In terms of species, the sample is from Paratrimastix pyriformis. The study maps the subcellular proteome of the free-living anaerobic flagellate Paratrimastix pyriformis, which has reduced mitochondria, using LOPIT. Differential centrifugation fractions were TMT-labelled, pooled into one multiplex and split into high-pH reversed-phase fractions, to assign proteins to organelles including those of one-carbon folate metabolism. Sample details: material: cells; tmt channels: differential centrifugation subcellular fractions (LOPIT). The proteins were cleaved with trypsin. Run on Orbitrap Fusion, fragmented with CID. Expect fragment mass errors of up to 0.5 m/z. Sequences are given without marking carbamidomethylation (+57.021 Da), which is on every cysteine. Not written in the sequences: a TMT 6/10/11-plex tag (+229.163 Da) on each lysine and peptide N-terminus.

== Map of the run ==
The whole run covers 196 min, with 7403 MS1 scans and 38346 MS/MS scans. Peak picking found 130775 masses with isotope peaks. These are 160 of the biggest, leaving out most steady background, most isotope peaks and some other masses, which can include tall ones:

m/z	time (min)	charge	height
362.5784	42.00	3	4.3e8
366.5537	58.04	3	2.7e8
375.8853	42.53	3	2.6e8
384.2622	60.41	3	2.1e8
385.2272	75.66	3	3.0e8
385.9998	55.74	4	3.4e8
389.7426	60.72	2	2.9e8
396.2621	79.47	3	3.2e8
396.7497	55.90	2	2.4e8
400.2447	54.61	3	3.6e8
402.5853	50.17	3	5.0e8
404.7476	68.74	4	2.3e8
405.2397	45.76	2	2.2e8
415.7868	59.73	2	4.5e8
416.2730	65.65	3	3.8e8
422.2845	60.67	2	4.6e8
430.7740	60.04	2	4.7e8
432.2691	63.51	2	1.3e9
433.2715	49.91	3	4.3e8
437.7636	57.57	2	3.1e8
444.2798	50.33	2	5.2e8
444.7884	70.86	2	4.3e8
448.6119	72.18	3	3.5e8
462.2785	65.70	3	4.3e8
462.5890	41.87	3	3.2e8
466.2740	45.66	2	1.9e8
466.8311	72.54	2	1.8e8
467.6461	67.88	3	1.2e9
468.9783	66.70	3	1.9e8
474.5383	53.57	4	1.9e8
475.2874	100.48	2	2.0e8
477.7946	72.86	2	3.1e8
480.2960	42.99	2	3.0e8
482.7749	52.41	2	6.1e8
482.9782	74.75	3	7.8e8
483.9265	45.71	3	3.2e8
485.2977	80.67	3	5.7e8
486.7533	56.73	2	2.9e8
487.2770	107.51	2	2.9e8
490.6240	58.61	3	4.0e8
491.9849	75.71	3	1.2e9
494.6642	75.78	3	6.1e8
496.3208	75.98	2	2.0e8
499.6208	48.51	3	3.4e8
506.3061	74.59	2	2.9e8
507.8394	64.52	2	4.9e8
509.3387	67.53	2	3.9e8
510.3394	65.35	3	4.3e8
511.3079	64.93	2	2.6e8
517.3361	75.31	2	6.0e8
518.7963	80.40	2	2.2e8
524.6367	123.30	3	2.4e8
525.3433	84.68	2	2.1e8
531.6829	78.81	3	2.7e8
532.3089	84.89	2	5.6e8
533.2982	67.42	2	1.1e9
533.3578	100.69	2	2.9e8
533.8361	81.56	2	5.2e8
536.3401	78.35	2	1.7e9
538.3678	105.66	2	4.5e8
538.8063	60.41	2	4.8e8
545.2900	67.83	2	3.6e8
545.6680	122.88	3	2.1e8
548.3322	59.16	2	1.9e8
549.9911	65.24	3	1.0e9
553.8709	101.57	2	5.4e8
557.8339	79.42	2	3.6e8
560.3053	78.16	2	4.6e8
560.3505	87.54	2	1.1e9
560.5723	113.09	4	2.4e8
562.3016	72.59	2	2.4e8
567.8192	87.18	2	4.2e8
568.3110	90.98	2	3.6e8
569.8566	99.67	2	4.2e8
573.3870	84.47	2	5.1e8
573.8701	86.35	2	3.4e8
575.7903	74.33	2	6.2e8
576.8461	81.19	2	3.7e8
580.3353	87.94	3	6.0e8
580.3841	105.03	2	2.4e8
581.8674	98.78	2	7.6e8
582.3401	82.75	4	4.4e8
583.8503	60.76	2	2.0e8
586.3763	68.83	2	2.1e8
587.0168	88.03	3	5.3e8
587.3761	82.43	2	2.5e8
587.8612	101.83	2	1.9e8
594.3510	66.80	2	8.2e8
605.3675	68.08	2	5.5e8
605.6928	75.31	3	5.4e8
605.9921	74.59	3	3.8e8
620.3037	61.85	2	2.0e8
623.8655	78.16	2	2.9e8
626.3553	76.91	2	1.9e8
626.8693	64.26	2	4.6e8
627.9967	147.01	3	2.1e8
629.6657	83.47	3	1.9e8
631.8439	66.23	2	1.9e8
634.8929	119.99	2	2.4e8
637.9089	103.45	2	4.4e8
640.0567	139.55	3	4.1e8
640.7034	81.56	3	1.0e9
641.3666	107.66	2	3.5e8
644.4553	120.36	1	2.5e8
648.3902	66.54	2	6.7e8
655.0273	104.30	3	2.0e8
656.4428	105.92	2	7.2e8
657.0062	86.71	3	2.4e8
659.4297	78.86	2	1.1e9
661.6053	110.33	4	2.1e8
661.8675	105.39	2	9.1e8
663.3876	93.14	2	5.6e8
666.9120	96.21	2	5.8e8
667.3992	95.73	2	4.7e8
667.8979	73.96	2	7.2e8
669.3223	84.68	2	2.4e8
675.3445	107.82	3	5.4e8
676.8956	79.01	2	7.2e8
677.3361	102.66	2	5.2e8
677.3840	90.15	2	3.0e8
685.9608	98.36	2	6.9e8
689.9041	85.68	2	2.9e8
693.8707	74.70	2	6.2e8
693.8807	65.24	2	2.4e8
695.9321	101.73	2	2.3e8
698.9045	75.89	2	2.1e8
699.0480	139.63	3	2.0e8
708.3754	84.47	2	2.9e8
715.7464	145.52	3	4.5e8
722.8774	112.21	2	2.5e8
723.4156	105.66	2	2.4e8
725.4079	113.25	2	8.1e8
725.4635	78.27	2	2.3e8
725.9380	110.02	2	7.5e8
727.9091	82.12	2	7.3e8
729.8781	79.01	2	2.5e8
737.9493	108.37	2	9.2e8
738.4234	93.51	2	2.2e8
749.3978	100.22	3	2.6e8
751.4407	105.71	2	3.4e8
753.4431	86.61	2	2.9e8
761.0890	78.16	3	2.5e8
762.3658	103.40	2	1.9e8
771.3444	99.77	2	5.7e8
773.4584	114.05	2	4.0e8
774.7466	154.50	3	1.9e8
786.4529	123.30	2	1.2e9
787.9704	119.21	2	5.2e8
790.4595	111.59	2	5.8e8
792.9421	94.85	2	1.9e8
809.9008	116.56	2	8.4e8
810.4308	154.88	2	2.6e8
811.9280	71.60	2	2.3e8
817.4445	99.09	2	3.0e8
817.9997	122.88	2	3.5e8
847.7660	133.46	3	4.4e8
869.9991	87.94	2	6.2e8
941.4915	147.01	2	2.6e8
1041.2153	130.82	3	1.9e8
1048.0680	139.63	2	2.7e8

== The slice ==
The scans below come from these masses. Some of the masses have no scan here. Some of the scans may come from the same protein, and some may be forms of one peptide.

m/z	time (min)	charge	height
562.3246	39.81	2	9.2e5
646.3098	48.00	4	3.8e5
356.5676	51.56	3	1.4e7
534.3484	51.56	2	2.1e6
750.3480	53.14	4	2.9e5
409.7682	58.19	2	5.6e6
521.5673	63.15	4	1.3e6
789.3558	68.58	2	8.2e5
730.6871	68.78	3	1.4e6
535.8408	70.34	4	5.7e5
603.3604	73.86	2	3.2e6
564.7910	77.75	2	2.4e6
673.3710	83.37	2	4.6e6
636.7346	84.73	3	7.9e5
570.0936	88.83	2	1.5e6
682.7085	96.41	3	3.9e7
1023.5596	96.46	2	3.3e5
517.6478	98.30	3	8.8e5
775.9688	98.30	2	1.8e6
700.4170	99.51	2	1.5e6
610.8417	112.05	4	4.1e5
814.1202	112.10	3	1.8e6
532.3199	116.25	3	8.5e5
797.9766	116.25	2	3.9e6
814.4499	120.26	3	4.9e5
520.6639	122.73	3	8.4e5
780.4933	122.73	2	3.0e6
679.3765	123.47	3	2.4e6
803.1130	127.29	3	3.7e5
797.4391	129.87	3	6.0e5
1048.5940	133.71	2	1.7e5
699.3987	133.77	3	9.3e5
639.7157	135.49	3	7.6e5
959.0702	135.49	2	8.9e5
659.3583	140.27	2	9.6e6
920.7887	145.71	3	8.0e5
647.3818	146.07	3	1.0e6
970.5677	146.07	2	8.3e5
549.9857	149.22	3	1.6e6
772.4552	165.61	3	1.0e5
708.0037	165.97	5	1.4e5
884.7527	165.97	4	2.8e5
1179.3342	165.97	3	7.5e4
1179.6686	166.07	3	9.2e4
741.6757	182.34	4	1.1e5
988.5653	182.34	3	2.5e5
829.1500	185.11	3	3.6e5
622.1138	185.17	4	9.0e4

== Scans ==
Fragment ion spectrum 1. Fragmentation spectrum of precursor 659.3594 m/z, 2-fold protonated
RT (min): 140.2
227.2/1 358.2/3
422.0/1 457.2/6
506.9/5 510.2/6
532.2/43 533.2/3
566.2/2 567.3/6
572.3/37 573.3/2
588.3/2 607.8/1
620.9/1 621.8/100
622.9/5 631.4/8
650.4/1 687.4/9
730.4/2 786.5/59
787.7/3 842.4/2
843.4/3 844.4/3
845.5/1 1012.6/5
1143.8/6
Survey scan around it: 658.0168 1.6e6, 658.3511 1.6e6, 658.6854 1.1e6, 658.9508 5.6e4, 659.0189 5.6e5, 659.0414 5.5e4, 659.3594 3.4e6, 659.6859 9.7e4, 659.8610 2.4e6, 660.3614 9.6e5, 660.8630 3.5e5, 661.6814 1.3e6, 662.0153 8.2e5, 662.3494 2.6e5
ID: NMIVVPEMVG, 99%
Labelled peaks: 457.2 b2-H2O; 532.2 y5; 533.2 y5 isotope; 588.3 b3; 631.4 y6; 687.4 b4; 730.4 y7; 786.5 b5; 787.7 b5 isotope; 843.4 y8; 1012.6 b7; 1143.8 b8

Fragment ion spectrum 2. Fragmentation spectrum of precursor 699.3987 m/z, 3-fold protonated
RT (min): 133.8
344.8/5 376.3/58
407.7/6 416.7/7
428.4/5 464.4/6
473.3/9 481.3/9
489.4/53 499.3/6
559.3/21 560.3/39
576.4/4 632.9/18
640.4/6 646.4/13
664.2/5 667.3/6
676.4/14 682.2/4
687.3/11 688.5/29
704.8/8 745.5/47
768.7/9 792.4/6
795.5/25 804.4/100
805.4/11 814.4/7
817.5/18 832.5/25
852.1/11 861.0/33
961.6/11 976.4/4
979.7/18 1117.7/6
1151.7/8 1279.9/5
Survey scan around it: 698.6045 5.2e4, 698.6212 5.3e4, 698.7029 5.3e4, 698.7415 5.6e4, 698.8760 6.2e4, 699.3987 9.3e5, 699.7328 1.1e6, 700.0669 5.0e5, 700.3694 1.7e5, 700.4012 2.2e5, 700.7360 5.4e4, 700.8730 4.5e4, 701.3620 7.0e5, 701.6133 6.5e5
ID: VVAFVSFN[Deamidated]GQEQALK, 95%
Labelled peaks: 344.8 y4++; 376.3 y1; 428.4 b2; 473.3 y6++; 481.3 b7-H2O++ or b3-H2O; 489.4 y2; 499.3 b3; 559.3 y8++; 560.3 y3; 576.4 b9++; 632.9 y9++; 640.4 b10++; 646.4 b4; 667.3 y10-H2O++; 676.4 y10++; 688.5 y4; 704.8 b11++; 745.5 b5; 768.7 b12++; 795.5 b13-H2O++; 804.4 b13++; 814.4 b6-H2O; 817.5 y5; 832.5 b6; 852.1 b14-H2O++; 861.0 b14++; 961.6 b7-H2O; 979.7 b7; 1117.7 y8; 1151.7 b9; 1279.9 b10

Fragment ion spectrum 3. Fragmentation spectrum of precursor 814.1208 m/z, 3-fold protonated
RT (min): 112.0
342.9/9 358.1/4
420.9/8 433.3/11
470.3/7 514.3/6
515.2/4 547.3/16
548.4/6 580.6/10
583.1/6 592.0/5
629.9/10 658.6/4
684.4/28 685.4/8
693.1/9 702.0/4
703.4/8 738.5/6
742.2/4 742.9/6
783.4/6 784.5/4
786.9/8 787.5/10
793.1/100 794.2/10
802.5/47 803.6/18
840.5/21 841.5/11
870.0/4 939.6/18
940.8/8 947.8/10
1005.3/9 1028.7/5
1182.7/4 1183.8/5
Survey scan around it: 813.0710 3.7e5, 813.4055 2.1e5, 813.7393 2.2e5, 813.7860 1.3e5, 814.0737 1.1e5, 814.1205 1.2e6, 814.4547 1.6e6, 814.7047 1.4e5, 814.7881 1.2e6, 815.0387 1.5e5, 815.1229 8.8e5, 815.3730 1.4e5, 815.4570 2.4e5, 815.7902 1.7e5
ID: NM[Oxidation]IVVPEMVGSVVGVHNGK, 99%
Labelled peaks: 342.9 y4++; 420.9 y6++; 433.3 y2; 470.3 y7++; 547.3 y3; 548.4 y3 isotope; 592.0 y10++; 629.9 b9++; 658.6 b10++; 684.4 y4; 693.1 b11-H2O++; 702.0 b11++; 703.4 b4; 783.4 y5; 802.5 b5; 803.6 b5 isotope; 840.5 y6; 841.5 y6 isotope; 939.6 y7; 940.8 y7 isotope; 947.8 b16++; 1028.7 b7; 1182.7 y10

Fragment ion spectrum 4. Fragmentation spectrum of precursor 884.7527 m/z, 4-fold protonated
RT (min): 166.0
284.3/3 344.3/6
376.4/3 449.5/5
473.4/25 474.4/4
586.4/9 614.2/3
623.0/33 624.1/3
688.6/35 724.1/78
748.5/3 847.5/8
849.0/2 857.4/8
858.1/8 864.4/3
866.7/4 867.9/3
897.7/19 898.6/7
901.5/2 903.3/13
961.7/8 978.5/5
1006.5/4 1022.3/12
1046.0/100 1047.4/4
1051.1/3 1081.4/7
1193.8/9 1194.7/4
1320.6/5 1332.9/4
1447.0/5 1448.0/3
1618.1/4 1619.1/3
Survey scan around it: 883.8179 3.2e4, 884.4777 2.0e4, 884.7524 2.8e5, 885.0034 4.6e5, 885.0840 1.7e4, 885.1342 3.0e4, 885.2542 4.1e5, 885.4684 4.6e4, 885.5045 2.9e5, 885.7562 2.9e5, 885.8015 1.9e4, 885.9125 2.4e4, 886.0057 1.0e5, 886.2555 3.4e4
ID: NPPPIVNPADMAPTSPSIATPLEVPTLLPK, 90%
Labelled peaks: 344.3 b1; 376.4 y1; 449.5 y6++; 473.4 y2; 474.4 y2 isotope; 586.4 y3; 623.0 b10++; 688.6 b11++; 724.1 b12++; 748.5 b5; 847.5 b6; 866.7 b15++; 897.7 y6; 898.6 y6 isotope; 903.3 y15++; 961.7 b7; 1046.0 y18++; 1081.4 y19++; 1320.6 b24++; 1447.0 b12; 1448.0 b12 isotope

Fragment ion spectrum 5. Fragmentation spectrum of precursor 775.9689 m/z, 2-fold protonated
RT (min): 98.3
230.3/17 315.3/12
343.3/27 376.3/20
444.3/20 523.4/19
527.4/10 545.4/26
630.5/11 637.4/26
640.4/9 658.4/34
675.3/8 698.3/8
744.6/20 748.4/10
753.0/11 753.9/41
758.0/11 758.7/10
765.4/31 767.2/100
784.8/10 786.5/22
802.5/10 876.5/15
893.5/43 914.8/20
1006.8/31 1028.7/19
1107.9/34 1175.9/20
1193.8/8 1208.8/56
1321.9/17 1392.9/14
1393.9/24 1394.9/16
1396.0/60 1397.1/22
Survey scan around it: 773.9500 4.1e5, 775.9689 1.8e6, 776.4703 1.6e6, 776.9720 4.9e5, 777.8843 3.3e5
ID: LTTLQQNFK, 99%
Labelled peaks: 315.3 a1; 343.3 b1; 376.3 y1; 444.3 b2; 523.4 y2; 527.4 b3-H2O; 545.4 b3; 630.5 a4; 637.4 y3; 640.4 b4-H2O; 658.4 b4; 748.4 y4-NH3; 765.4 y4; 767.2 p-H2O++; 786.5 b5; 876.5 y5-NH3; 893.5 y5; 914.8 b6; 1006.8 y6; 1028.7 b7; 1107.9 y7; 1175.9 b8; 1208.8 y8

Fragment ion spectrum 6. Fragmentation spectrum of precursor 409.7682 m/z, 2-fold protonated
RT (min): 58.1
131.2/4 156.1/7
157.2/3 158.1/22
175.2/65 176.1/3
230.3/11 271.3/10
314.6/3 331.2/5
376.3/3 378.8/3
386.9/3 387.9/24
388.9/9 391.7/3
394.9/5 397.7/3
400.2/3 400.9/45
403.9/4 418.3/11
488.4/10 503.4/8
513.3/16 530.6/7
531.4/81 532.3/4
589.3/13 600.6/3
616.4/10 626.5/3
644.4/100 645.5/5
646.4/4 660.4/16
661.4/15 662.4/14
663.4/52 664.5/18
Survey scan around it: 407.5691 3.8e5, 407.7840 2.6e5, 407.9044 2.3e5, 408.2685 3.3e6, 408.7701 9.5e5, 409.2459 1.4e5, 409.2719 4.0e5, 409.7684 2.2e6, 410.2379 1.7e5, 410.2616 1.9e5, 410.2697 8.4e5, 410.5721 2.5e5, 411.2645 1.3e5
ID: unidentified

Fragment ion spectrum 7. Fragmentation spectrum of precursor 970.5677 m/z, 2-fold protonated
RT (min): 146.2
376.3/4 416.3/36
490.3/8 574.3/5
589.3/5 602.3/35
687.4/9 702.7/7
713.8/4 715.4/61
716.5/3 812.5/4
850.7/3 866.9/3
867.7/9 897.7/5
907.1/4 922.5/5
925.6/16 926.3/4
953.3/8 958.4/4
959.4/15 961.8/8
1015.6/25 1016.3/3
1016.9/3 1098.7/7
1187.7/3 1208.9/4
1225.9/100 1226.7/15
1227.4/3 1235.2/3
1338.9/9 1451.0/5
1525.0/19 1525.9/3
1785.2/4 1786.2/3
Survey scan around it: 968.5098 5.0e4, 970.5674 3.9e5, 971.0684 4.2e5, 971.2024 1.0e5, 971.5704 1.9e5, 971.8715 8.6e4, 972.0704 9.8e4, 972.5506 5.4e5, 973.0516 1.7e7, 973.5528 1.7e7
ID: ADWLPLPSEIVNK, 99%
Labelled peaks: 376.3 y1; 416.3 b2; 490.3 y2; 574.3 a3; 589.3 y3; 602.3 b3; 687.4 a4; 702.7 y4; 715.4 b4; 716.5 b4 isotope; 812.5 b5; 897.7 a6; 925.6 b6; 961.8 p-H2O++; 1015.6 y7; 1208.9 y9-NH3; 1225.9 y9; 1226.7 y9 isotope; 1338.9 y10; 1451.0 b11; 1525.0 y11; 1525.9 y11 isotope

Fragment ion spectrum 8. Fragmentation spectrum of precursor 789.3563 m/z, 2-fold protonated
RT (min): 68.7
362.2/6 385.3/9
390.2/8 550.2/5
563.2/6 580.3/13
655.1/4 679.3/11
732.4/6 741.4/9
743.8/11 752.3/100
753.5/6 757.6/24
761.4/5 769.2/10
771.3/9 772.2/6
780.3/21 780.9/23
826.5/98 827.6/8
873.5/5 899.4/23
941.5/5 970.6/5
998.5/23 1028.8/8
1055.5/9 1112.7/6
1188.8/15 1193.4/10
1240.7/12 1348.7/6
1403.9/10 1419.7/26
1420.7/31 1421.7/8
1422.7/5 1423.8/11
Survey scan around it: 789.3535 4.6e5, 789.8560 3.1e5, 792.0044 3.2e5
ID: CCSDFVGGQYR, 99%
Labelled peaks: 362.2 a1; 390.2 b1; 550.2 b2; 563.2 y5-NH3; 580.3 y5; 679.3 y6; 752.3 b4; 753.5 b4 isotope; 780.3 p-H2O++; 826.5 y7; 827.6 y7 isotope; 899.4 b5; 941.5 y8; 970.6 a6; 998.5 b6; 1028.8 y9; 1055.5 b7; 1112.7 b8; 1188.8 y10; 1240.7 b9; 1403.9 b10

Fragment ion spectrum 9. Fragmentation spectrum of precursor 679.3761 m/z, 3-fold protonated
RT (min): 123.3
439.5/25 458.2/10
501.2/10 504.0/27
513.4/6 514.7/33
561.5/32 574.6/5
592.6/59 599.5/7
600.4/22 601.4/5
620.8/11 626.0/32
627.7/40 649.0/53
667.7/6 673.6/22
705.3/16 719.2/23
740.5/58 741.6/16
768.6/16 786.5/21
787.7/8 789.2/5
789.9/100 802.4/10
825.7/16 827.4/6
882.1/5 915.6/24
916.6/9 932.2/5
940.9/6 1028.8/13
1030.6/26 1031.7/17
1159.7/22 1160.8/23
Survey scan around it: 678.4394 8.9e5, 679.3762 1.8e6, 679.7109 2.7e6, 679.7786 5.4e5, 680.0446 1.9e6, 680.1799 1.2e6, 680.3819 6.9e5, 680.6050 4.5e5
ID: LNGIIHEDEWVNIVR, 99%
Labelled peaks: 439.5 b6++ or b2-H2O; 458.2 y7++; 501.2 y4; 504.0 b7++; 561.5 b8++; 599.5 a4; 600.4 y5; 601.4 y5 isotope; 626.0 b9++; 627.7 b4; 649.0 y10++; 673.6 p-H2O+++; 705.3 y11++; 719.2 b10++; 740.5 b5; 741.6 b5 isotope; 768.6 b11++ or y6-H2O; 786.5 y6; 787.7 y6 isotope; 825.7 b12++; 882.1 b13++; 915.6 y7; 916.6 y7 isotope; 1030.6 y8; 1031.7 y8 isotope; 1159.7 y9

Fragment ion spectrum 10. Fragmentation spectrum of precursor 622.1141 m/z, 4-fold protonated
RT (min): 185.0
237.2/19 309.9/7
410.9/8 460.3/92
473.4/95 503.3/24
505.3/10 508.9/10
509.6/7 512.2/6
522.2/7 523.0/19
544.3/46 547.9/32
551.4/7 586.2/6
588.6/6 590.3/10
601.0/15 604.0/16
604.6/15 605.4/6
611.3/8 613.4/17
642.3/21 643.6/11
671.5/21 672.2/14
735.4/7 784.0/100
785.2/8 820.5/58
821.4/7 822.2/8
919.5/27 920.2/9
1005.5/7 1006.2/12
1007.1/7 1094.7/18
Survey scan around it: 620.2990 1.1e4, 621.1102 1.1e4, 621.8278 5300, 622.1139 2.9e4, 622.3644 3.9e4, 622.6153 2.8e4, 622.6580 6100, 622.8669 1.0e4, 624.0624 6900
ID: FAGLSDVPLAIEEALSVAPK, 90%
Labelled peaks: 237.2 y2++; 309.9 b4++; 410.9 b6++; 460.3 b7++; 473.4 y2; 505.3 b3; 508.9 b8++; 522.2 y8++; 544.3 y3; 601.0 b10++; 643.6 y10++ or y4; 735.4 y12++; 784.0 y13++; 820.5 b6; 821.4 b6 isotope; 822.2 b14++; 919.5 b7

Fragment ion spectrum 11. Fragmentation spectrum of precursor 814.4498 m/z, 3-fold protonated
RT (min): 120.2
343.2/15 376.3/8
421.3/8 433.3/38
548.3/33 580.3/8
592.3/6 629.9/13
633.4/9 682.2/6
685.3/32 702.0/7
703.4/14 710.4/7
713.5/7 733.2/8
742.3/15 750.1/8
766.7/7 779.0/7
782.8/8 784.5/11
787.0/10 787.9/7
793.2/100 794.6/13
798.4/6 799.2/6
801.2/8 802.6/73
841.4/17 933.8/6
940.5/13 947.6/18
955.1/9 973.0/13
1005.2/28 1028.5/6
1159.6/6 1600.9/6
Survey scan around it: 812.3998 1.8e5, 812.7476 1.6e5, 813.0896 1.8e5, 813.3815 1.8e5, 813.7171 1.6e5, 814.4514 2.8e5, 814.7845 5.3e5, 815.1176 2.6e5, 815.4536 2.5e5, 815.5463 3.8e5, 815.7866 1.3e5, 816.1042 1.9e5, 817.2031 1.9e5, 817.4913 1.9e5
Compared with scan 3, this peptide measures about 0.99 Da heavier. Recurring here: that scan's b7, b9++, b11++, b16++, y2, y4++, y6++ and y10++.
ID: NM[Oxidation]IVVPEMVGSVVGVHN[Deamidated]GK, 99%
Labelled peaks: 343.2 y4++; 376.3 y1; 421.3 y6++; 433.3 y2; 548.3 y3; 580.3 y15+++ or b8++; 592.3 y10++; 629.9 b9++; 685.3 y4; 702.0 b11++; 703.4 b4; 742.3 b12-H2O++; 784.5 y5; 801.2 b13++; 802.6 b5; 841.4 y6; 940.5 y7; 947.6 b16++; 1005.2 b17++; 1028.5 b7; 1159.6 b8; 1600.9 b13

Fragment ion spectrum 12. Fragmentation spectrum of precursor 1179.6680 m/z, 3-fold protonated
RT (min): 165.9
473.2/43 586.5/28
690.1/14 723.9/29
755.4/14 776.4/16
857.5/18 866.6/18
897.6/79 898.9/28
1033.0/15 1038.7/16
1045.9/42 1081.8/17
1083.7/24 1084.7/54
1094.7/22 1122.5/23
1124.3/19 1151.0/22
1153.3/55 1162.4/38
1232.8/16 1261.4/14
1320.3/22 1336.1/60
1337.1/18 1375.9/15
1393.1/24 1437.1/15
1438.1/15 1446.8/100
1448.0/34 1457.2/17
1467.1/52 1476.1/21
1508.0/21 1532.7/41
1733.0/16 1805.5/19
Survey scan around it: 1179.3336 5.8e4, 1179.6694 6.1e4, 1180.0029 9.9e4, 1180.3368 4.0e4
ID: NPPPIVNPADMAPTSPSIATPLEVPTLLPK selected as M+1, 90%
Labelled peaks: 473.2 y2; 586.5 y3; 723.9 b12++; 857.5 b15-H2O++; 866.6 b15++; 897.6 y6; 1045.9 y18++; 1320.3 b24++; 1336.1 y10; 1337.1 y10 isotope; 1375.9 b11; 1437.1 y11; 1438.1 y11 isotope; 1446.8 b12; 1467.1 b27-H2O++; 1476.1 b27++; 1508.0 y12; 1532.7 b28++

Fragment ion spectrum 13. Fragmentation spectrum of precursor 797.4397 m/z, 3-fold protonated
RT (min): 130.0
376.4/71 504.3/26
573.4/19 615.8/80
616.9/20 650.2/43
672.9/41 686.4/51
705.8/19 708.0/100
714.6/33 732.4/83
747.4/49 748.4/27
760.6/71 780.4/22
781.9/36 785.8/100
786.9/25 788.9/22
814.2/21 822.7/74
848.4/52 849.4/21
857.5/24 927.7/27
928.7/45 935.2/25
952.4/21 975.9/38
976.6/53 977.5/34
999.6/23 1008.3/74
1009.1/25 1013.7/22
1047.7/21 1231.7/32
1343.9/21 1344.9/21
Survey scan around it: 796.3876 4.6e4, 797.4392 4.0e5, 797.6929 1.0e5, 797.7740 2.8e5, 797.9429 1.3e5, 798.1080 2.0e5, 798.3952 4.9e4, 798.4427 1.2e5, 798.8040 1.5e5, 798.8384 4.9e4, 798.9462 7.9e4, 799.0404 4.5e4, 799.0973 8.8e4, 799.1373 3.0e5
ID: TELLIQMDGLAQTDQQK, 99%
Labelled peaks: 376.4 y1; 504.3 y2; 573.4 b3; 615.8 b9++; 686.4 b4; 708.0 b11++; 732.4 y11++; 747.4 y4; 748.4 y4 isotope; 822.7 b13++; 848.4 y5; 849.4 y5 isotope; 927.7 b6; 935.2 b15-H2O++; 976.6 y6; 977.5 y6 isotope; 1008.3 b16++; 1047.7 y7

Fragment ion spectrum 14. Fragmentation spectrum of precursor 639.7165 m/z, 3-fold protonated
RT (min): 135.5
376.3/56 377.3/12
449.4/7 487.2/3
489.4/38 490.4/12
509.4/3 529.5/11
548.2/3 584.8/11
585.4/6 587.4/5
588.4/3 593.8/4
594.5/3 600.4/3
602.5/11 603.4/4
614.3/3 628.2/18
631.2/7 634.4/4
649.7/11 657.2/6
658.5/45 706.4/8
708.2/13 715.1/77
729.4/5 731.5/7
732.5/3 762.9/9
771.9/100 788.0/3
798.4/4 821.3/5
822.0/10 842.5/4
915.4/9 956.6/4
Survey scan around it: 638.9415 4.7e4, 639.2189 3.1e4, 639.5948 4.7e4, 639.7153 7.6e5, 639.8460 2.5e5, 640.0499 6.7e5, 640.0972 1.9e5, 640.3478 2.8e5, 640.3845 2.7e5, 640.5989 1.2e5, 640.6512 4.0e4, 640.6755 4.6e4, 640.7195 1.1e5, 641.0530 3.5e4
ID: SALLDLNTEELIK, 99%
Labelled peaks: 376.3 y1; 377.3 y1 isotope; 489.4 y2; 490.4 y2 isotope; 529.5 b8++ or y7-H2O++; 584.8 b9-H2O++; 593.8 b9++; 602.5 y3; 603.4 y3 isotope; 614.3 b4; 658.5 b10++; 715.1 b11++; 729.4 b5; 731.5 y4; 732.5 y4 isotope; 771.9 b12++; 956.6 b7

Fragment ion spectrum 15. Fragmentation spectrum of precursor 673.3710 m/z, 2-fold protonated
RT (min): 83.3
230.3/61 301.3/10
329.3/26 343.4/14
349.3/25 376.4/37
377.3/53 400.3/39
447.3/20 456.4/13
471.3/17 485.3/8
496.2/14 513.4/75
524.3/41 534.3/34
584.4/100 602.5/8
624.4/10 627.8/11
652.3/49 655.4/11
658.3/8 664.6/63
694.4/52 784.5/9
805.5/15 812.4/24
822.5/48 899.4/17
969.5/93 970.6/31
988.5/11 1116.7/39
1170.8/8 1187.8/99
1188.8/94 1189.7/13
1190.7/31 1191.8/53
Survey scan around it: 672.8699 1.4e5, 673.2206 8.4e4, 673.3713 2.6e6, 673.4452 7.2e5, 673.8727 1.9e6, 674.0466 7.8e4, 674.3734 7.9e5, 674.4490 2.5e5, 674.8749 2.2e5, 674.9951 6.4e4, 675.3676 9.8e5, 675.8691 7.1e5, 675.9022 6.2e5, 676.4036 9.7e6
ID: FFQCSAK, 99%
Labelled peaks: 349.3 a1; 376.4 y1; 377.3 b1; 447.3 y2; 485.3 y6++; 496.2 a2; 524.3 b2; 534.3 y3; 624.4 a3; 652.3 b3; 664.6 p-H2O++; 694.4 y4; 805.5 y5-NH3; 812.4 b4; 822.5 y5; 899.4 b5; 969.5 y6; 970.6 y6 isotope

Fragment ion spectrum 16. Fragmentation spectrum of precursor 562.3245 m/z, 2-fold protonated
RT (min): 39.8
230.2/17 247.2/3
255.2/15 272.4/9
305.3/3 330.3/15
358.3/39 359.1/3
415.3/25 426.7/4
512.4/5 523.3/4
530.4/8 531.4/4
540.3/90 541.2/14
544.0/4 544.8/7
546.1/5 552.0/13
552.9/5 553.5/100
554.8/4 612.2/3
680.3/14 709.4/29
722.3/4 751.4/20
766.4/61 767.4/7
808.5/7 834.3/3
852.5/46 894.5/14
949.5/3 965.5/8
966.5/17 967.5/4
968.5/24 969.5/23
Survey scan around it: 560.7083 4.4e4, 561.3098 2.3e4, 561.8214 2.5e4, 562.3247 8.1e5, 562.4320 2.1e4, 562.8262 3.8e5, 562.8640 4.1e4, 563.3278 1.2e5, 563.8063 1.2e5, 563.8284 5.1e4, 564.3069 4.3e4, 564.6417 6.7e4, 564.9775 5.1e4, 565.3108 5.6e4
ID: QGPPAATPR, 99%
Labelled peaks: 255.2 y2-NH3; 330.3 a1; 358.3 b1; 359.1 b1 isotope; 415.3 b2; 512.4 b3; 553.5 p-H2O++; 612.2 y6; 680.3 b5; 709.4 y7; 751.4 b6; 766.4 y8; 767.4 y8 isotope; 852.5 b7; 949.5 b8

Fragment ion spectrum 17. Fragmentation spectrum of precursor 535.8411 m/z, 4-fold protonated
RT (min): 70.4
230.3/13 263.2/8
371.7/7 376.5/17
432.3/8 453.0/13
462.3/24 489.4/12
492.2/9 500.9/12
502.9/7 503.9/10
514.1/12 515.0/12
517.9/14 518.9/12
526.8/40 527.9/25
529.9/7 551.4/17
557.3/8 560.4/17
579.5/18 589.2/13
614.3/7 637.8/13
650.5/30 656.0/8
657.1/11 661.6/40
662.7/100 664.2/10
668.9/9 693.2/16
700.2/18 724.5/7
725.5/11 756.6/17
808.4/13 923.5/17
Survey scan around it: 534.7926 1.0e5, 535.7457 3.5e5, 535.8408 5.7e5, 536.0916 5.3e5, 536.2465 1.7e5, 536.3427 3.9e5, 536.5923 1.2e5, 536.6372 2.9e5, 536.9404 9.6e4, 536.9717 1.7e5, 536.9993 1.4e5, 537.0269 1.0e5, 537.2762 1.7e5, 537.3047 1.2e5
ID: REVQVGEKPVAIK, 99%
Labelled peaks: 371.7 b4++; 489.4 y2; 557.3 y6++; 560.4 y3; 614.3 b3; 650.5 y8++; 693.2 b8++; 700.2 y9++; 724.5 b4-H2O; 725.5 b4-NH3; 756.6 y5

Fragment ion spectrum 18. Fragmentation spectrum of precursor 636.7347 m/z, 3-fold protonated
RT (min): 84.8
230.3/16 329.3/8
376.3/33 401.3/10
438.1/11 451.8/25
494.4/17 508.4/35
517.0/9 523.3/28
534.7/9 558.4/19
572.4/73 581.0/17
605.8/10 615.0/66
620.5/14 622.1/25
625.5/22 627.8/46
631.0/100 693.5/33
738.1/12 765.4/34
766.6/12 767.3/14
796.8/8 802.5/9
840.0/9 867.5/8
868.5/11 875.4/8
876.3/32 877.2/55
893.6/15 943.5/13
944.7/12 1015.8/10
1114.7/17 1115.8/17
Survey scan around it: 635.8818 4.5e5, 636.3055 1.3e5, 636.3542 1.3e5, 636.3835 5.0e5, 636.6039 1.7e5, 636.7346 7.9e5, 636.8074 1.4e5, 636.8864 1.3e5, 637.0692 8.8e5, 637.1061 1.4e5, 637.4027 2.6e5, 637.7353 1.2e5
Compared with scan 5, this peptide measures about 357.26 Da heavier. Shared peaks include scan 5's y1, y2, y4 and y5. Shifted by that mass: scan 5's b4 to 1015.8 (b5 here).
ID: KLTTLQQNFK, 99%
Labelled peaks: 376.3 y1; 401.3 b3++; 451.8 b4++; 508.4 b5++; 523.3 y2; 572.4 b6++; 631.0 p-H2O+++; 693.5 b8++; 765.4 y4; 766.6 y4 isotope; 767.3 b9++; 893.6 y5; 1015.8 b5

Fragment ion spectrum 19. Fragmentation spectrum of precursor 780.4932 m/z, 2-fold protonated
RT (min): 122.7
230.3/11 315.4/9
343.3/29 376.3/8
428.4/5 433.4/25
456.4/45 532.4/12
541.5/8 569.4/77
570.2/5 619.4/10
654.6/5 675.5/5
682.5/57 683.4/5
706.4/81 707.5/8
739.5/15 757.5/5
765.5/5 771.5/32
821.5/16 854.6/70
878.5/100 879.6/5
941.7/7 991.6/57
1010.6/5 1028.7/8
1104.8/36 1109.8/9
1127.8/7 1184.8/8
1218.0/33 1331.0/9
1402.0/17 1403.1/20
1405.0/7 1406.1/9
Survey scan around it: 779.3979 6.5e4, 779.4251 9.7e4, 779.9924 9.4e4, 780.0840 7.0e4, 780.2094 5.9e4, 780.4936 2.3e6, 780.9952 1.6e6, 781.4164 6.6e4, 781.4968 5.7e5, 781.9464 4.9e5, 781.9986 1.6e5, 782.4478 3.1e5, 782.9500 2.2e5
ID: LLLIGDSSVGK, 99%
Labelled peaks: 315.4 a1; 343.3 b1; 376.3 y1; 428.4 a2; 433.4 y2; 456.4 b2; 532.4 y3; 541.5 a3; 569.4 b3; 570.2 b3 isotope; 619.4 y4; 654.6 a4; 682.5 b4; 683.4 b4 isotope; 706.4 y5; 707.5 y5 isotope; 739.5 b5; 771.5 p-H2O++; 821.5 y6; 854.6 b6; 878.5 y7; 879.6 y7 isotope; 941.7 b7; 991.6 y8; 1010.6 b8-H2O; 1028.7 b8; 1104.8 y9; 1109.8 b9-H2O; 1127.8 b9; 1184.8 b10; 1218.0 y10

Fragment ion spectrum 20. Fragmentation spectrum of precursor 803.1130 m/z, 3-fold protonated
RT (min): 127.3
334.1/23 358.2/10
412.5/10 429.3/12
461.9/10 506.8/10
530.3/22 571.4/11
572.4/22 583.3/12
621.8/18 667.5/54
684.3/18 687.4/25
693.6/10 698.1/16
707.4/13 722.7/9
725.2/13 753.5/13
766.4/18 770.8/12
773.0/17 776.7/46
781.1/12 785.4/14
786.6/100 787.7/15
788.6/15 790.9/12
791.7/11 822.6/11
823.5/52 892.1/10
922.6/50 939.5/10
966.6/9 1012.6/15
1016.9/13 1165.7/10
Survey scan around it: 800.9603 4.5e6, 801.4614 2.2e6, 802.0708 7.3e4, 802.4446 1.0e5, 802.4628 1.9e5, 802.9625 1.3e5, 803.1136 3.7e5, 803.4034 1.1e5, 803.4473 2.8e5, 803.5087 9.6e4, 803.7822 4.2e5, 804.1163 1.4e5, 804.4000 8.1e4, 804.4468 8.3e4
Compared with scan 1, the neutral mass is about 1089.61 Da heavier. The peaks in common include that scan's b4, b5 and b7.
ID: NMIVVPEMVGSVVGVHN[Ammonia-loss]GK, 75%
Labelled peaks: 412.5 y6++; 461.9 y7++; 530.3 y3; 571.4 b3-NH3; 583.3 y10++; 621.8 b9++; 667.5 y4; 687.4 b4; 766.4 y5; 786.6 b5; 787.7 b5 isotope; 823.5 y6; 922.6 y7; 939.5 b16++; 1012.6 b7; 1016.9 b18++; 1165.7 y10

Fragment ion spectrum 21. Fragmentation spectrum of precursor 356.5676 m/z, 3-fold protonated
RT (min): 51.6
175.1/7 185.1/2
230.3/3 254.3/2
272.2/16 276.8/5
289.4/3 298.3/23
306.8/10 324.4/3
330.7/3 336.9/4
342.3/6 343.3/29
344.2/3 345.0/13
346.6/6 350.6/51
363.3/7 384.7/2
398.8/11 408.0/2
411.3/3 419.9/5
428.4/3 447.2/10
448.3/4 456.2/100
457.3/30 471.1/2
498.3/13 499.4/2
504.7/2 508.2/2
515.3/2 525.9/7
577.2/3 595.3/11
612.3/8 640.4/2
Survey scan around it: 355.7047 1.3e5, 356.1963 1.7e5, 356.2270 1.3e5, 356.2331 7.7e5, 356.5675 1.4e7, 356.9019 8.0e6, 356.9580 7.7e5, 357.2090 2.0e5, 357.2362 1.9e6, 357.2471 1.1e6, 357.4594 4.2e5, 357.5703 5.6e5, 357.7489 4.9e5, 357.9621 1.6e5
ID: LLPSRPR, 99%
Labelled peaks: 175.1 y1; 272.2 y2; 306.8 y5++; 343.3 b1; 350.6 p-H2O+++; 363.3 y6++; 398.8 b5++; 411.3 y3-NH3; 447.2 b6++; 456.2 b2; 457.3 b2 isotope; 498.3 y4-NH3; 499.4 y4-NH3 isotope; 515.3 y4; 612.3 y5; 640.4 b4

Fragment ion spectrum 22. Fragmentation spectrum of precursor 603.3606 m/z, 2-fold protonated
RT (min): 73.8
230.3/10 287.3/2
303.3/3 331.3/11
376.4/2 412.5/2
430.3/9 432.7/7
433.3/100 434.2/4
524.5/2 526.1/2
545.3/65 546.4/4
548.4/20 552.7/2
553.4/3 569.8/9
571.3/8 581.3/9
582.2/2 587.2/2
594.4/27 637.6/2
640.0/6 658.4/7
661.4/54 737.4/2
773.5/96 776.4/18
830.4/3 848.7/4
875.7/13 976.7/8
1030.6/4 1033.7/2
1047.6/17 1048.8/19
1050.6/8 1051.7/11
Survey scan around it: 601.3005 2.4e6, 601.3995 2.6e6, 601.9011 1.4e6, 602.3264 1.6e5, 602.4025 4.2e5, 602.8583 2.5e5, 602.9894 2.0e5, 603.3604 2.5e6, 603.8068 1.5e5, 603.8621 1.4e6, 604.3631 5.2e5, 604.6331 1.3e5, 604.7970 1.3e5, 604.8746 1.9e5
ID: TVDIDGK, 99%
Labelled peaks: 303.3 a1; 331.3 b1; 376.4 y1; 430.3 b2; 433.3 y2; 434.2 y2 isotope; 545.3 b3; 546.4 b3 isotope; 548.4 y3; 594.4 p-H2O++; 658.4 b4; 661.4 y4; 773.5 b5; 776.4 y5; 830.4 b6; 875.7 y6

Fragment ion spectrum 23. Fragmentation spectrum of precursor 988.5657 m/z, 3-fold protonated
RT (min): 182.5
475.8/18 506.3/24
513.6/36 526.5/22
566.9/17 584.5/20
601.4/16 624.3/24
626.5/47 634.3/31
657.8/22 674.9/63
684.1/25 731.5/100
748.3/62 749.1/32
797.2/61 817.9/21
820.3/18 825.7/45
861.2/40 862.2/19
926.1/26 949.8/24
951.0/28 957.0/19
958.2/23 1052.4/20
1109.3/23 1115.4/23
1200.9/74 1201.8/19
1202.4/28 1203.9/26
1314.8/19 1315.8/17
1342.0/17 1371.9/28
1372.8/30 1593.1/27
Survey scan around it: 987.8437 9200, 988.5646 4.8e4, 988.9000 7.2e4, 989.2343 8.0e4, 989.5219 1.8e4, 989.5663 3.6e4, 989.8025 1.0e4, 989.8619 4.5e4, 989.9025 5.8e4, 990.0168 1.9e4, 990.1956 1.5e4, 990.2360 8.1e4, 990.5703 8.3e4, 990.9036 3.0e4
ID: LVALPNLTDLSLIGNPIEINAGPAYR, 90%
Labelled peaks: 506.3 y4; 513.6 b3; 526.5 b8++; 626.5 b4; 634.3 y6; 684.1 b11++; 748.3 y7; 797.2 b13++; 825.7 b14++; 861.2 y8; 862.2 y8 isotope; 957.0 y18++; 1052.4 b18++; 1200.9 y11; 1201.8 y11 isotope; 1314.8 y12; 1315.8 y12 isotope; 1371.9 y13; 1593.1 b13

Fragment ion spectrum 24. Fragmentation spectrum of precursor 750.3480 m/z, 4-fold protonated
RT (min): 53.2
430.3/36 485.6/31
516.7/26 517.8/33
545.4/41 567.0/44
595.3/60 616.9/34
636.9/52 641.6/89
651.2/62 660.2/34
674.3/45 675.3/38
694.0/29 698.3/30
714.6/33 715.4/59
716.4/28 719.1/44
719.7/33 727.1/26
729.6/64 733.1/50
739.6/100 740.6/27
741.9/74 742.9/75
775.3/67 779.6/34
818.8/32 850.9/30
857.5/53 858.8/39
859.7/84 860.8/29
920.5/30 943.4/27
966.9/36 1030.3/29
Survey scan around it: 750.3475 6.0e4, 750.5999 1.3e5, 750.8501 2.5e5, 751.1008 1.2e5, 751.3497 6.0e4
ID: SAEEETRPTQEETPDEEHEDLAAR, 90%
Labelled peaks: 430.3 y4; 516.7 b7++; 545.4 y5; 674.3 y6; 775.3 b5; 859.7 b13++; 1030.3 b16++

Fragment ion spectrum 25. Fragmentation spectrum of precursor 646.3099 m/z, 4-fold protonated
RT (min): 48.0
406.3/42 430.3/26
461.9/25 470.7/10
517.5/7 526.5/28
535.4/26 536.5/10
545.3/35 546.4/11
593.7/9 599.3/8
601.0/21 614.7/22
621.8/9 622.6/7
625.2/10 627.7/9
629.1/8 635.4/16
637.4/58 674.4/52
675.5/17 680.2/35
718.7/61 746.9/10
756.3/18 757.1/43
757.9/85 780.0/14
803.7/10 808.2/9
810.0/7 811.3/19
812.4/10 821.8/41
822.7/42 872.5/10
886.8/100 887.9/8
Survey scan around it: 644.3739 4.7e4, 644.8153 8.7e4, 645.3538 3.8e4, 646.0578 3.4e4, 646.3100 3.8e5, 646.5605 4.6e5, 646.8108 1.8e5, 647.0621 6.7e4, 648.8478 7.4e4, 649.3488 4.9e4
Compared with scan 24, this peptide measures about 416.15 Da lighter. Shared peaks include that scan's y4, y5 and y6. Shifted by that mass, divided by the ion's charge: scan 24's b16++ to 821.8 (b12++ here).
ID: ETRPTQEETPDEEHEDLAAR, 99%
Labelled peaks: 406.3 y7++; 430.3 y4; 470.7 y8++; 535.4 y9++; 545.3 y5; 546.4 y5 isotope; 599.3 b3-NH3; 601.0 b8++; 674.4 y6; 675.5 y6 isotope; 680.2 b15+++; 756.3 y13++ or b17+++; 757.1 b11++; 780.0 b18+++; 803.7 b19+++; 811.3 y7; 812.4 y7 isotope; 821.8 b12++; 886.8 b13++

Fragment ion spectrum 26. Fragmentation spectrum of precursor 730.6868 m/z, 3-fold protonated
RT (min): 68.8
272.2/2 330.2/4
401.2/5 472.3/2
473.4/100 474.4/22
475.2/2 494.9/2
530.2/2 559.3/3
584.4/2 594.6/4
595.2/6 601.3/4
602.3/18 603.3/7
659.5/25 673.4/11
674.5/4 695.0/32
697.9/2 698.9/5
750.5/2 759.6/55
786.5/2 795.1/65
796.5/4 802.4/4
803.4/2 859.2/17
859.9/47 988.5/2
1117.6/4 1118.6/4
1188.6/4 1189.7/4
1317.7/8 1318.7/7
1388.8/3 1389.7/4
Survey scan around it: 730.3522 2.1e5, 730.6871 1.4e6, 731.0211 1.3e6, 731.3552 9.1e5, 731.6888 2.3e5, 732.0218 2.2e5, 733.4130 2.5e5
ID: GGQEEEEEAEAEAEPK, 99%
Labelled peaks: 472.3 b3; 473.4 y2; 474.4 y2 isotope; 559.3 b8++; 595.2 b9++; 601.3 b4; 602.3 y3; 603.3 y3 isotope; 659.5 b10++; 673.4 y4; 674.5 y4 isotope; 695.0 b11++; 750.5 b12-H2O++; 759.6 b12++; 795.1 b13++ or y12++; 802.4 y5; 803.4 y5 isotope; 859.9 y13++; 988.5 b7; 1117.6 b8; 1188.6 b9; 1189.7 b9 isotope; 1317.7 b10; 1318.7 b10 isotope; 1388.8 b11

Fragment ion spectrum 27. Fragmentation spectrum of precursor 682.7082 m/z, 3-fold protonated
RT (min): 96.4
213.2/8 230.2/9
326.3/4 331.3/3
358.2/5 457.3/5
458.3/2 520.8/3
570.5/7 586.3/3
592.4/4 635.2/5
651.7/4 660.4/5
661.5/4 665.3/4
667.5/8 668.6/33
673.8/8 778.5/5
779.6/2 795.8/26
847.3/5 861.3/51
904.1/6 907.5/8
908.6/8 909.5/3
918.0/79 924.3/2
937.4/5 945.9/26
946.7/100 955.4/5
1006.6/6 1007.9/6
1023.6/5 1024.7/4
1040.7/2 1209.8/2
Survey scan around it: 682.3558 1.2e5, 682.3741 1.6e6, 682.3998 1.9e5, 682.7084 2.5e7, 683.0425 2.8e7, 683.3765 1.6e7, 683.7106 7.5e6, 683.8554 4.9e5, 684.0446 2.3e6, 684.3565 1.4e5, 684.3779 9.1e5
ID: TFNSVEVKPEMIGH, 99%
Labelled peaks: 213.2 y2; 326.3 y3; 331.3 b1; 457.3 y4; 458.3 y4 isotope; 520.8 y7++; 570.5 y8++; 586.3 y5; 592.4 b3; 665.3 y6-H2O; 778.5 b5; 779.6 b5 isotope; 795.8 b10++; 861.3 b11++; 907.5 b6; 908.6 b12-H2O++; 918.0 b12++; 945.9 b13++; 1006.6 b7; 1023.6 y7-NH3; 1024.7 y7-NH3 isotope; 1040.7 y7

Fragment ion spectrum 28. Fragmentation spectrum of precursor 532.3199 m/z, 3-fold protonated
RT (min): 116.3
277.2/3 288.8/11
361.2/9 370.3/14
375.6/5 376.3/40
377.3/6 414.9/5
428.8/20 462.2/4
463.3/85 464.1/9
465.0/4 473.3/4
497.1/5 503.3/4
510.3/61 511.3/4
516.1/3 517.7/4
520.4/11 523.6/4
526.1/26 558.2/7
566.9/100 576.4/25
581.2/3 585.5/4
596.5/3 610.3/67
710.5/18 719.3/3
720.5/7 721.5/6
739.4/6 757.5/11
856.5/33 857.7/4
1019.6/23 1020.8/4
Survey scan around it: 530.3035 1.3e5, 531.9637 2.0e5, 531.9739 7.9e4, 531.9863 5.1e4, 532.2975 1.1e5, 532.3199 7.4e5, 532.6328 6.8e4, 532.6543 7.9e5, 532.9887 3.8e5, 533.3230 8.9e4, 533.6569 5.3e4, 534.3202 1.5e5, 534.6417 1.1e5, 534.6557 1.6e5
ID: ELIGDVYLSK, 99%
Labelled peaks: 288.8 y3++; 370.3 y4++ or b5-H2O++; 376.3 y1; 377.3 y1 isotope; 428.8 b6++; 463.3 y2; 464.1 y2 isotope; 510.3 b7++; 566.9 b8++; 576.4 y3; 585.5 b3; 610.3 b9++; 757.5 b5; 856.5 b6; 857.7 b6 isotope; 1019.6 b7; 1020.8 b7 isotope

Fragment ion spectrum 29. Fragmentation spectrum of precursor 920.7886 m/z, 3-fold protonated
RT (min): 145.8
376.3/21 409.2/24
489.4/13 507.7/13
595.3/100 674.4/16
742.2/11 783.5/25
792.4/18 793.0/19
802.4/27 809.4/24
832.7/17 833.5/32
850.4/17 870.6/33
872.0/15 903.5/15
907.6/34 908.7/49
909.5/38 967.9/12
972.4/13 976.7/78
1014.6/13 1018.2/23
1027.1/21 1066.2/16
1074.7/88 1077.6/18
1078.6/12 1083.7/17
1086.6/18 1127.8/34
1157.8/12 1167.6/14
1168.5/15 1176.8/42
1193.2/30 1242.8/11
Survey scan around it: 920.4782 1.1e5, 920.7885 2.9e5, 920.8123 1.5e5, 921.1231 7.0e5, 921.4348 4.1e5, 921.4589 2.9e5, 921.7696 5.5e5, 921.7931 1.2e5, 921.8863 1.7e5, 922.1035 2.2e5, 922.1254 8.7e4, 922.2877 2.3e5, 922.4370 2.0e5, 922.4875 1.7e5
ID: ALALTEDAIDCNSANYTIWAYR, 90%
Labelled peaks: 409.2 y3; 595.3 y4; 792.4 y6-NH3; 802.4 b13++; 809.4 y6; 972.4 y7; 976.7 b16++; 1014.6 b8; 1018.2 b17-H2O++; 1027.1 b17++; 1074.7 b18-H2O++; 1083.7 b18++; 1086.6 y8; 1127.8 b9; 1157.8 y9; 1167.6 b19-H2O++; 1176.8 b19++; 1242.8 b10

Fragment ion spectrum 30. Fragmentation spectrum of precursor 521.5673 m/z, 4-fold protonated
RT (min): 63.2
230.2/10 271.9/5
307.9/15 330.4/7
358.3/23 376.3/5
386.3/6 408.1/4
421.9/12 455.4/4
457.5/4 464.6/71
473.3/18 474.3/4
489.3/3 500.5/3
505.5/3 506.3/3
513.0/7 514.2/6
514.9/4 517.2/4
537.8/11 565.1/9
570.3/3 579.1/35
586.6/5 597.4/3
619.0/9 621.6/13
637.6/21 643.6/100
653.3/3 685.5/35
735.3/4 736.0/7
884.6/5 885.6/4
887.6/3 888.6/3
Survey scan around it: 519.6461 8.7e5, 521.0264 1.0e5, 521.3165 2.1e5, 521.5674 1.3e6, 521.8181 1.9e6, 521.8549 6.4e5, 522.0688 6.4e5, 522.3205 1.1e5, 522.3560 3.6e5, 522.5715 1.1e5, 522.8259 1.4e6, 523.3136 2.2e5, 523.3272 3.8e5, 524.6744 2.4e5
ID: LRDVEANEPKPK, 99%
Labelled peaks: 307.9 b3++; 358.3 y1-H2O; 376.3 y1; 421.9 b5++; 464.6 y4++; 473.3 y2; 474.3 y2 isotope; 537.8 b10+++; 579.1 b8++; 597.4 b3-NH3; 621.6 y7++; 685.5 y8++ or a4

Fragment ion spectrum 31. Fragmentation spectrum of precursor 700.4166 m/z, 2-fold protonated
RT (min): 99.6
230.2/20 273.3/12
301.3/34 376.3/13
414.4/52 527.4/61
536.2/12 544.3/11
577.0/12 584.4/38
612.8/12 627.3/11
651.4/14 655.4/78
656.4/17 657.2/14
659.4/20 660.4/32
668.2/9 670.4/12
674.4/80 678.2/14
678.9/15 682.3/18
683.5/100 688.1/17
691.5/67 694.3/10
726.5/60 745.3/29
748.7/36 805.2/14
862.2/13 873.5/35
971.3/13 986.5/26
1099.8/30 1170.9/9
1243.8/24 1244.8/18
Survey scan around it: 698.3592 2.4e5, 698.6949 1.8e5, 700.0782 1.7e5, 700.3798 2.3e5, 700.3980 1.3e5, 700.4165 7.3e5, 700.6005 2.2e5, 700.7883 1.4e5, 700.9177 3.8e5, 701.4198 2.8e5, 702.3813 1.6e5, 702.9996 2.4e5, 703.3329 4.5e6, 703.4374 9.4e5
ID: ALLQAPPGTFR, 99%
Labelled peaks: 273.3 a1; 301.3 b1; 414.4 b2; 527.4 b3; 655.4 b4; 674.4 y6; 691.5 p-H2O++; 726.5 b5; 745.3 y7; 873.5 y8; 986.5 y9; 1099.8 y10

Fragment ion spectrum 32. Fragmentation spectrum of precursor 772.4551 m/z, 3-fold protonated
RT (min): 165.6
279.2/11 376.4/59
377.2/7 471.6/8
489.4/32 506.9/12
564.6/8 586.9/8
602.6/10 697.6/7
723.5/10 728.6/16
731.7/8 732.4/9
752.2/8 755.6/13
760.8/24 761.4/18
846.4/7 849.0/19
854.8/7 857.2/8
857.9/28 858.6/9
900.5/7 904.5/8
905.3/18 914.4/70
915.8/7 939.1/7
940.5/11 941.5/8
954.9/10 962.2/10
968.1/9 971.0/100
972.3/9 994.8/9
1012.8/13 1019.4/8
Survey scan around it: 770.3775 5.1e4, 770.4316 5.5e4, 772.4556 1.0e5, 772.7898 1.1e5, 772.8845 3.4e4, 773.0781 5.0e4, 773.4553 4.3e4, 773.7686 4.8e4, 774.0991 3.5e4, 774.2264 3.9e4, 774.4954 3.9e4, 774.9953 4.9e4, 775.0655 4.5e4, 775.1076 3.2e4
Against scan 14, this peptide measures about 398.22 Da heavier. The peaks in common include scan 14's y1, y2, y3 and y4. Moved by the same mass, divided by the ion's charge: scan 14's b4 to 1012.8 (b8 here), b10++ to 857.9 (b14++ here), b11++ to 914.4 (b15++ here), b12++ to 971.0 (b16++ here).
ID: GVELSALLDLNTEELIK, 90%
Labelled peaks: 376.4 y1; 377.2 y1 isotope; 471.6 y2-H2O; 489.4 y2; 506.9 b8++; 564.6 b9++; 602.6 y3; 697.6 b5-H2O; 728.6 b12++; 731.7 y4; 857.9 b14++; 905.3 b15-H2O++; 914.4 b15++; 971.0 b16++; 1012.8 b8

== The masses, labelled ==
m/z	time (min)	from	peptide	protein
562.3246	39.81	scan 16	QGPPAATPR	EF hand protein (A0ABQ8UJW3)
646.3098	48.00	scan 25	ETRPTQEETPDEEHEDLAAR	40S ribosomal protein S15-3 (A0ABQ8UHZ8)
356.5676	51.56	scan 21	LLPSRPR	40S ribosomal protein S15-3 (A0ABQ8UHZ8)
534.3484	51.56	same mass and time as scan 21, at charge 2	LLPSRPR	40S ribosomal protein S15-3 (A0ABQ8UHZ8)
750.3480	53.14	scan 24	SAEEETRPTQEETPDEEHEDLAAR	40S ribosomal protein S15-3 (A0ABQ8UHZ8)
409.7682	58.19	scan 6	unassigned	-
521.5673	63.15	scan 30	LRDVEANEPKPK	ATP-dependent RNA helicase (A0ABQ8UAC5)
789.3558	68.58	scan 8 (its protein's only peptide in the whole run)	CCSDFVGGQYR	Uncharacterized protein (A0ABQ8UBR4) (rests on one peptide)
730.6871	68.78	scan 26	GGQEEEEEAEAEAEPK	ATP-dependent RNA helicase (A0ABQ8UAC5)
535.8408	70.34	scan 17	REVQVGEKPVAIK	40S ribosomal protein S15-3 (A0ABQ8UHZ8)
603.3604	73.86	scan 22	TVDIDGK	Ras-related protein RAB1BV (A0ABQ8UM17)
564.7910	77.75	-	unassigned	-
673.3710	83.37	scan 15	FFQCSAK	Ras-related protein RAB1BV (A0ABQ8UM17)
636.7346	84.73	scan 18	KLTTLQQNFK	Dynein molecular motor protein light chain 1 (A0ABQ8U5J6)
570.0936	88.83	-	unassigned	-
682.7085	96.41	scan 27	TFNSVEVKPEMIGH	40S ribosomal protein S15-3 (A0ABQ8UHZ8)
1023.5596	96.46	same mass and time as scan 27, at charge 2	TFNSVEVKPEMIGH	40S ribosomal protein S15-3 (A0ABQ8UHZ8)
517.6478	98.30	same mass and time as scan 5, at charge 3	LTTLQQNFK	Dynein molecular motor protein light chain 1 (A0ABQ8U5J6)
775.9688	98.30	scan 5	LTTLQQNFK	Dynein molecular motor protein light chain 1 (A0ABQ8U5J6)
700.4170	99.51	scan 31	ALLQAPPGTFR	Calponin-homology (CH) domain-containing protein (A0ABQ8UPT1)
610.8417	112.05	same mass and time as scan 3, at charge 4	NM[Oxidation]IVVPEMVGSVVGVHNGK	40S ribosomal protein S15-3 (A0ABQ8UHZ8)
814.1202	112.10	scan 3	NM[Oxidation]IVVPEMVGSVVGVHNGK	40S ribosomal protein S15-3 (A0ABQ8UHZ8)
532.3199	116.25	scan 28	ELIGDVYLSK	EF hand protein (A0ABQ8UJW3)
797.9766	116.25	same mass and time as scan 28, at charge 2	ELIGDVYLSK	EF hand protein (A0ABQ8UJW3)
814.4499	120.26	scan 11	NM[Oxidation]IVVPEMVGSVVGVHN[Deamidated]GK	40S ribosomal protein S15-3 (A0ABQ8UHZ8)
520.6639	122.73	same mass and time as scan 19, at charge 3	LLLIGDSSVGK	Ras-related protein RAB1BV (A0ABQ8UM17)
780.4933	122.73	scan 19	LLLIGDSSVGK	Ras-related protein RAB1BV (A0ABQ8UM17)
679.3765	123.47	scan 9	LNGIIHEDEWVNIVR	EF hand protein (A0ABQ8UJW3)
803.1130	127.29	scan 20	NMIVVPEMVGSVVGVHN[Ammonia-loss]GK (uncertain)	40S ribosomal protein S15-3 (A0ABQ8UHZ8), if the peptide is right
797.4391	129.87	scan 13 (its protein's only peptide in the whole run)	TELLIQMDGLAQTDQQK	AAA+ ATPase domain-containing protein (A0ABQ8UIB8) (rests on one peptide)
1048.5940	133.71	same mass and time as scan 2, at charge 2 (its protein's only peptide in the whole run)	VVAFVSFN[Deamidated]GQEQALK	RRM domain-containing protein (A0ABQ8UY22) (rests on one peptide)
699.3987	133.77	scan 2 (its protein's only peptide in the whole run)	VVAFVSFN[Deamidated]GQEQALK	RRM domain-containing protein (A0ABQ8UY22) (rests on one peptide)
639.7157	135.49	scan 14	SALLDLNTEELIK	40S ribosomal protein S15-3 (A0ABQ8UHZ8)
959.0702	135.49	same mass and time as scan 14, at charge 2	SALLDLNTEELIK	40S ribosomal protein S15-3 (A0ABQ8UHZ8)
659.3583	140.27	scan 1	NMIVVPEMVG	40S ribosomal protein S15-3 (A0ABQ8UHZ8)
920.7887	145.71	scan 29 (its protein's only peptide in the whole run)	ALALTEDAIDCNSANYTIWAYR	Protein farnesyltransferase/geranylgeranyltransferase type-1 subunit alpha (A0ABQ8UEK9) (rests on one peptide)
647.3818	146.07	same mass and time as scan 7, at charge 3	ADWLPLPSEIVNK	Calponin-homology (CH) domain-containing protein (A0ABQ8UPT1)
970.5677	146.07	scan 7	ADWLPLPSEIVNK	Calponin-homology (CH) domain-containing protein (A0ABQ8UPT1)
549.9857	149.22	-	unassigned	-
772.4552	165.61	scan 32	GVELSALLDLNTEELIK	40S ribosomal protein S15-3 (A0ABQ8UHZ8)
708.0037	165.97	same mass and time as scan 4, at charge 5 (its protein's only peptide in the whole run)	NPPPIVNPADMAPTSPSIATPLEVPTLLPK	Uncharacterized protein (A0ABQ8UX01) (rests on one peptide)
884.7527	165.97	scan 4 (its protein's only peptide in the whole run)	NPPPIVNPADMAPTSPSIATPLEVPTLLPK	Uncharacterized protein (A0ABQ8UX01) (rests on one peptide)
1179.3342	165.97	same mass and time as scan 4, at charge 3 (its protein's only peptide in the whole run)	NPPPIVNPADMAPTSPSIATPLEVPTLLPK	Uncharacterized protein (A0ABQ8UX01) (rests on one peptide)
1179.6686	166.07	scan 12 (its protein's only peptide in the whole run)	NPPPIVNPADMAPTSPSIATPLEVPTLLPK selected as M+1	Uncharacterized protein (A0ABQ8UX01) (rests on one peptide)
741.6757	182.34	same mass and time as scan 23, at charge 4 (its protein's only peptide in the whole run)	LVALPNLTDLSLIGNPIEINAGPAYR	Dynein axonemal light chain 1 (A0ABQ8U8J6) (rests on one peptide)
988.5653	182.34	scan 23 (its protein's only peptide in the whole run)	LVALPNLTDLSLIGNPIEINAGPAYR	Dynein axonemal light chain 1 (A0ABQ8U8J6) (rests on one peptide)
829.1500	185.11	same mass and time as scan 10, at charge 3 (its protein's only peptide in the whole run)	FAGLSDVPLAIEEALSVAPK	VLRF1 domain-containing protein (A0ABQ8UBW7) (rests on one peptide)
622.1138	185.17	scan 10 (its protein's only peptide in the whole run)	FAGLSDVPLAIEEALSVAPK	VLRF1 domain-containing protein (A0ABQ8UBW7) (rests on one peptide)

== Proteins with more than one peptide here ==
- Scans 1, 3, 11, 14, 17, 21, 24, 25, 27 and 32: 9 peptides of 40S ribosomal protein S15-3 (PAPYR_5395, A0ABQ8UHZ8). These scans cover residues 2-25, 37-60, 83-95 and 100-132 of its 163 residues. Scan 20 may belong here too.
- Scans 5 and 18: 2 peptides of Dynein molecular motor protein light chain 1 (PAPYR_10606, A0ABQ8U5J6). These scans cover residues 51-60 of its 113 residues.
- Scans 7 and 31: 2 peptides of Calponin-homology (CH) domain-containing protein (PAPYR_3767, A0ABQ8UPT1). These scans cover residues 110-122 and 646-656 of its 687 residues.
- Scans 9, 16 and 28: 3 peptides of EF hand protein (PAPYR_4565, A0ABQ8UJW3). These scans cover residues 182-191, 352-366 and 397-405 of its 627 residues.
- Scans 15, 19 and 22: 3 peptides of Ras-related protein RAB1BV (PAPYR_5738, A0ABQ8UM17). These scans cover residues 12-22, 50-56 and 147-153 of its 204 residues.
- Scans 26 and 30: 2 peptides of ATP-dependent RNA helicase (PAPYR_8558, A0ABQ8UAC5). These scans cover residues 82-93 and 439-454 of its 697 residues.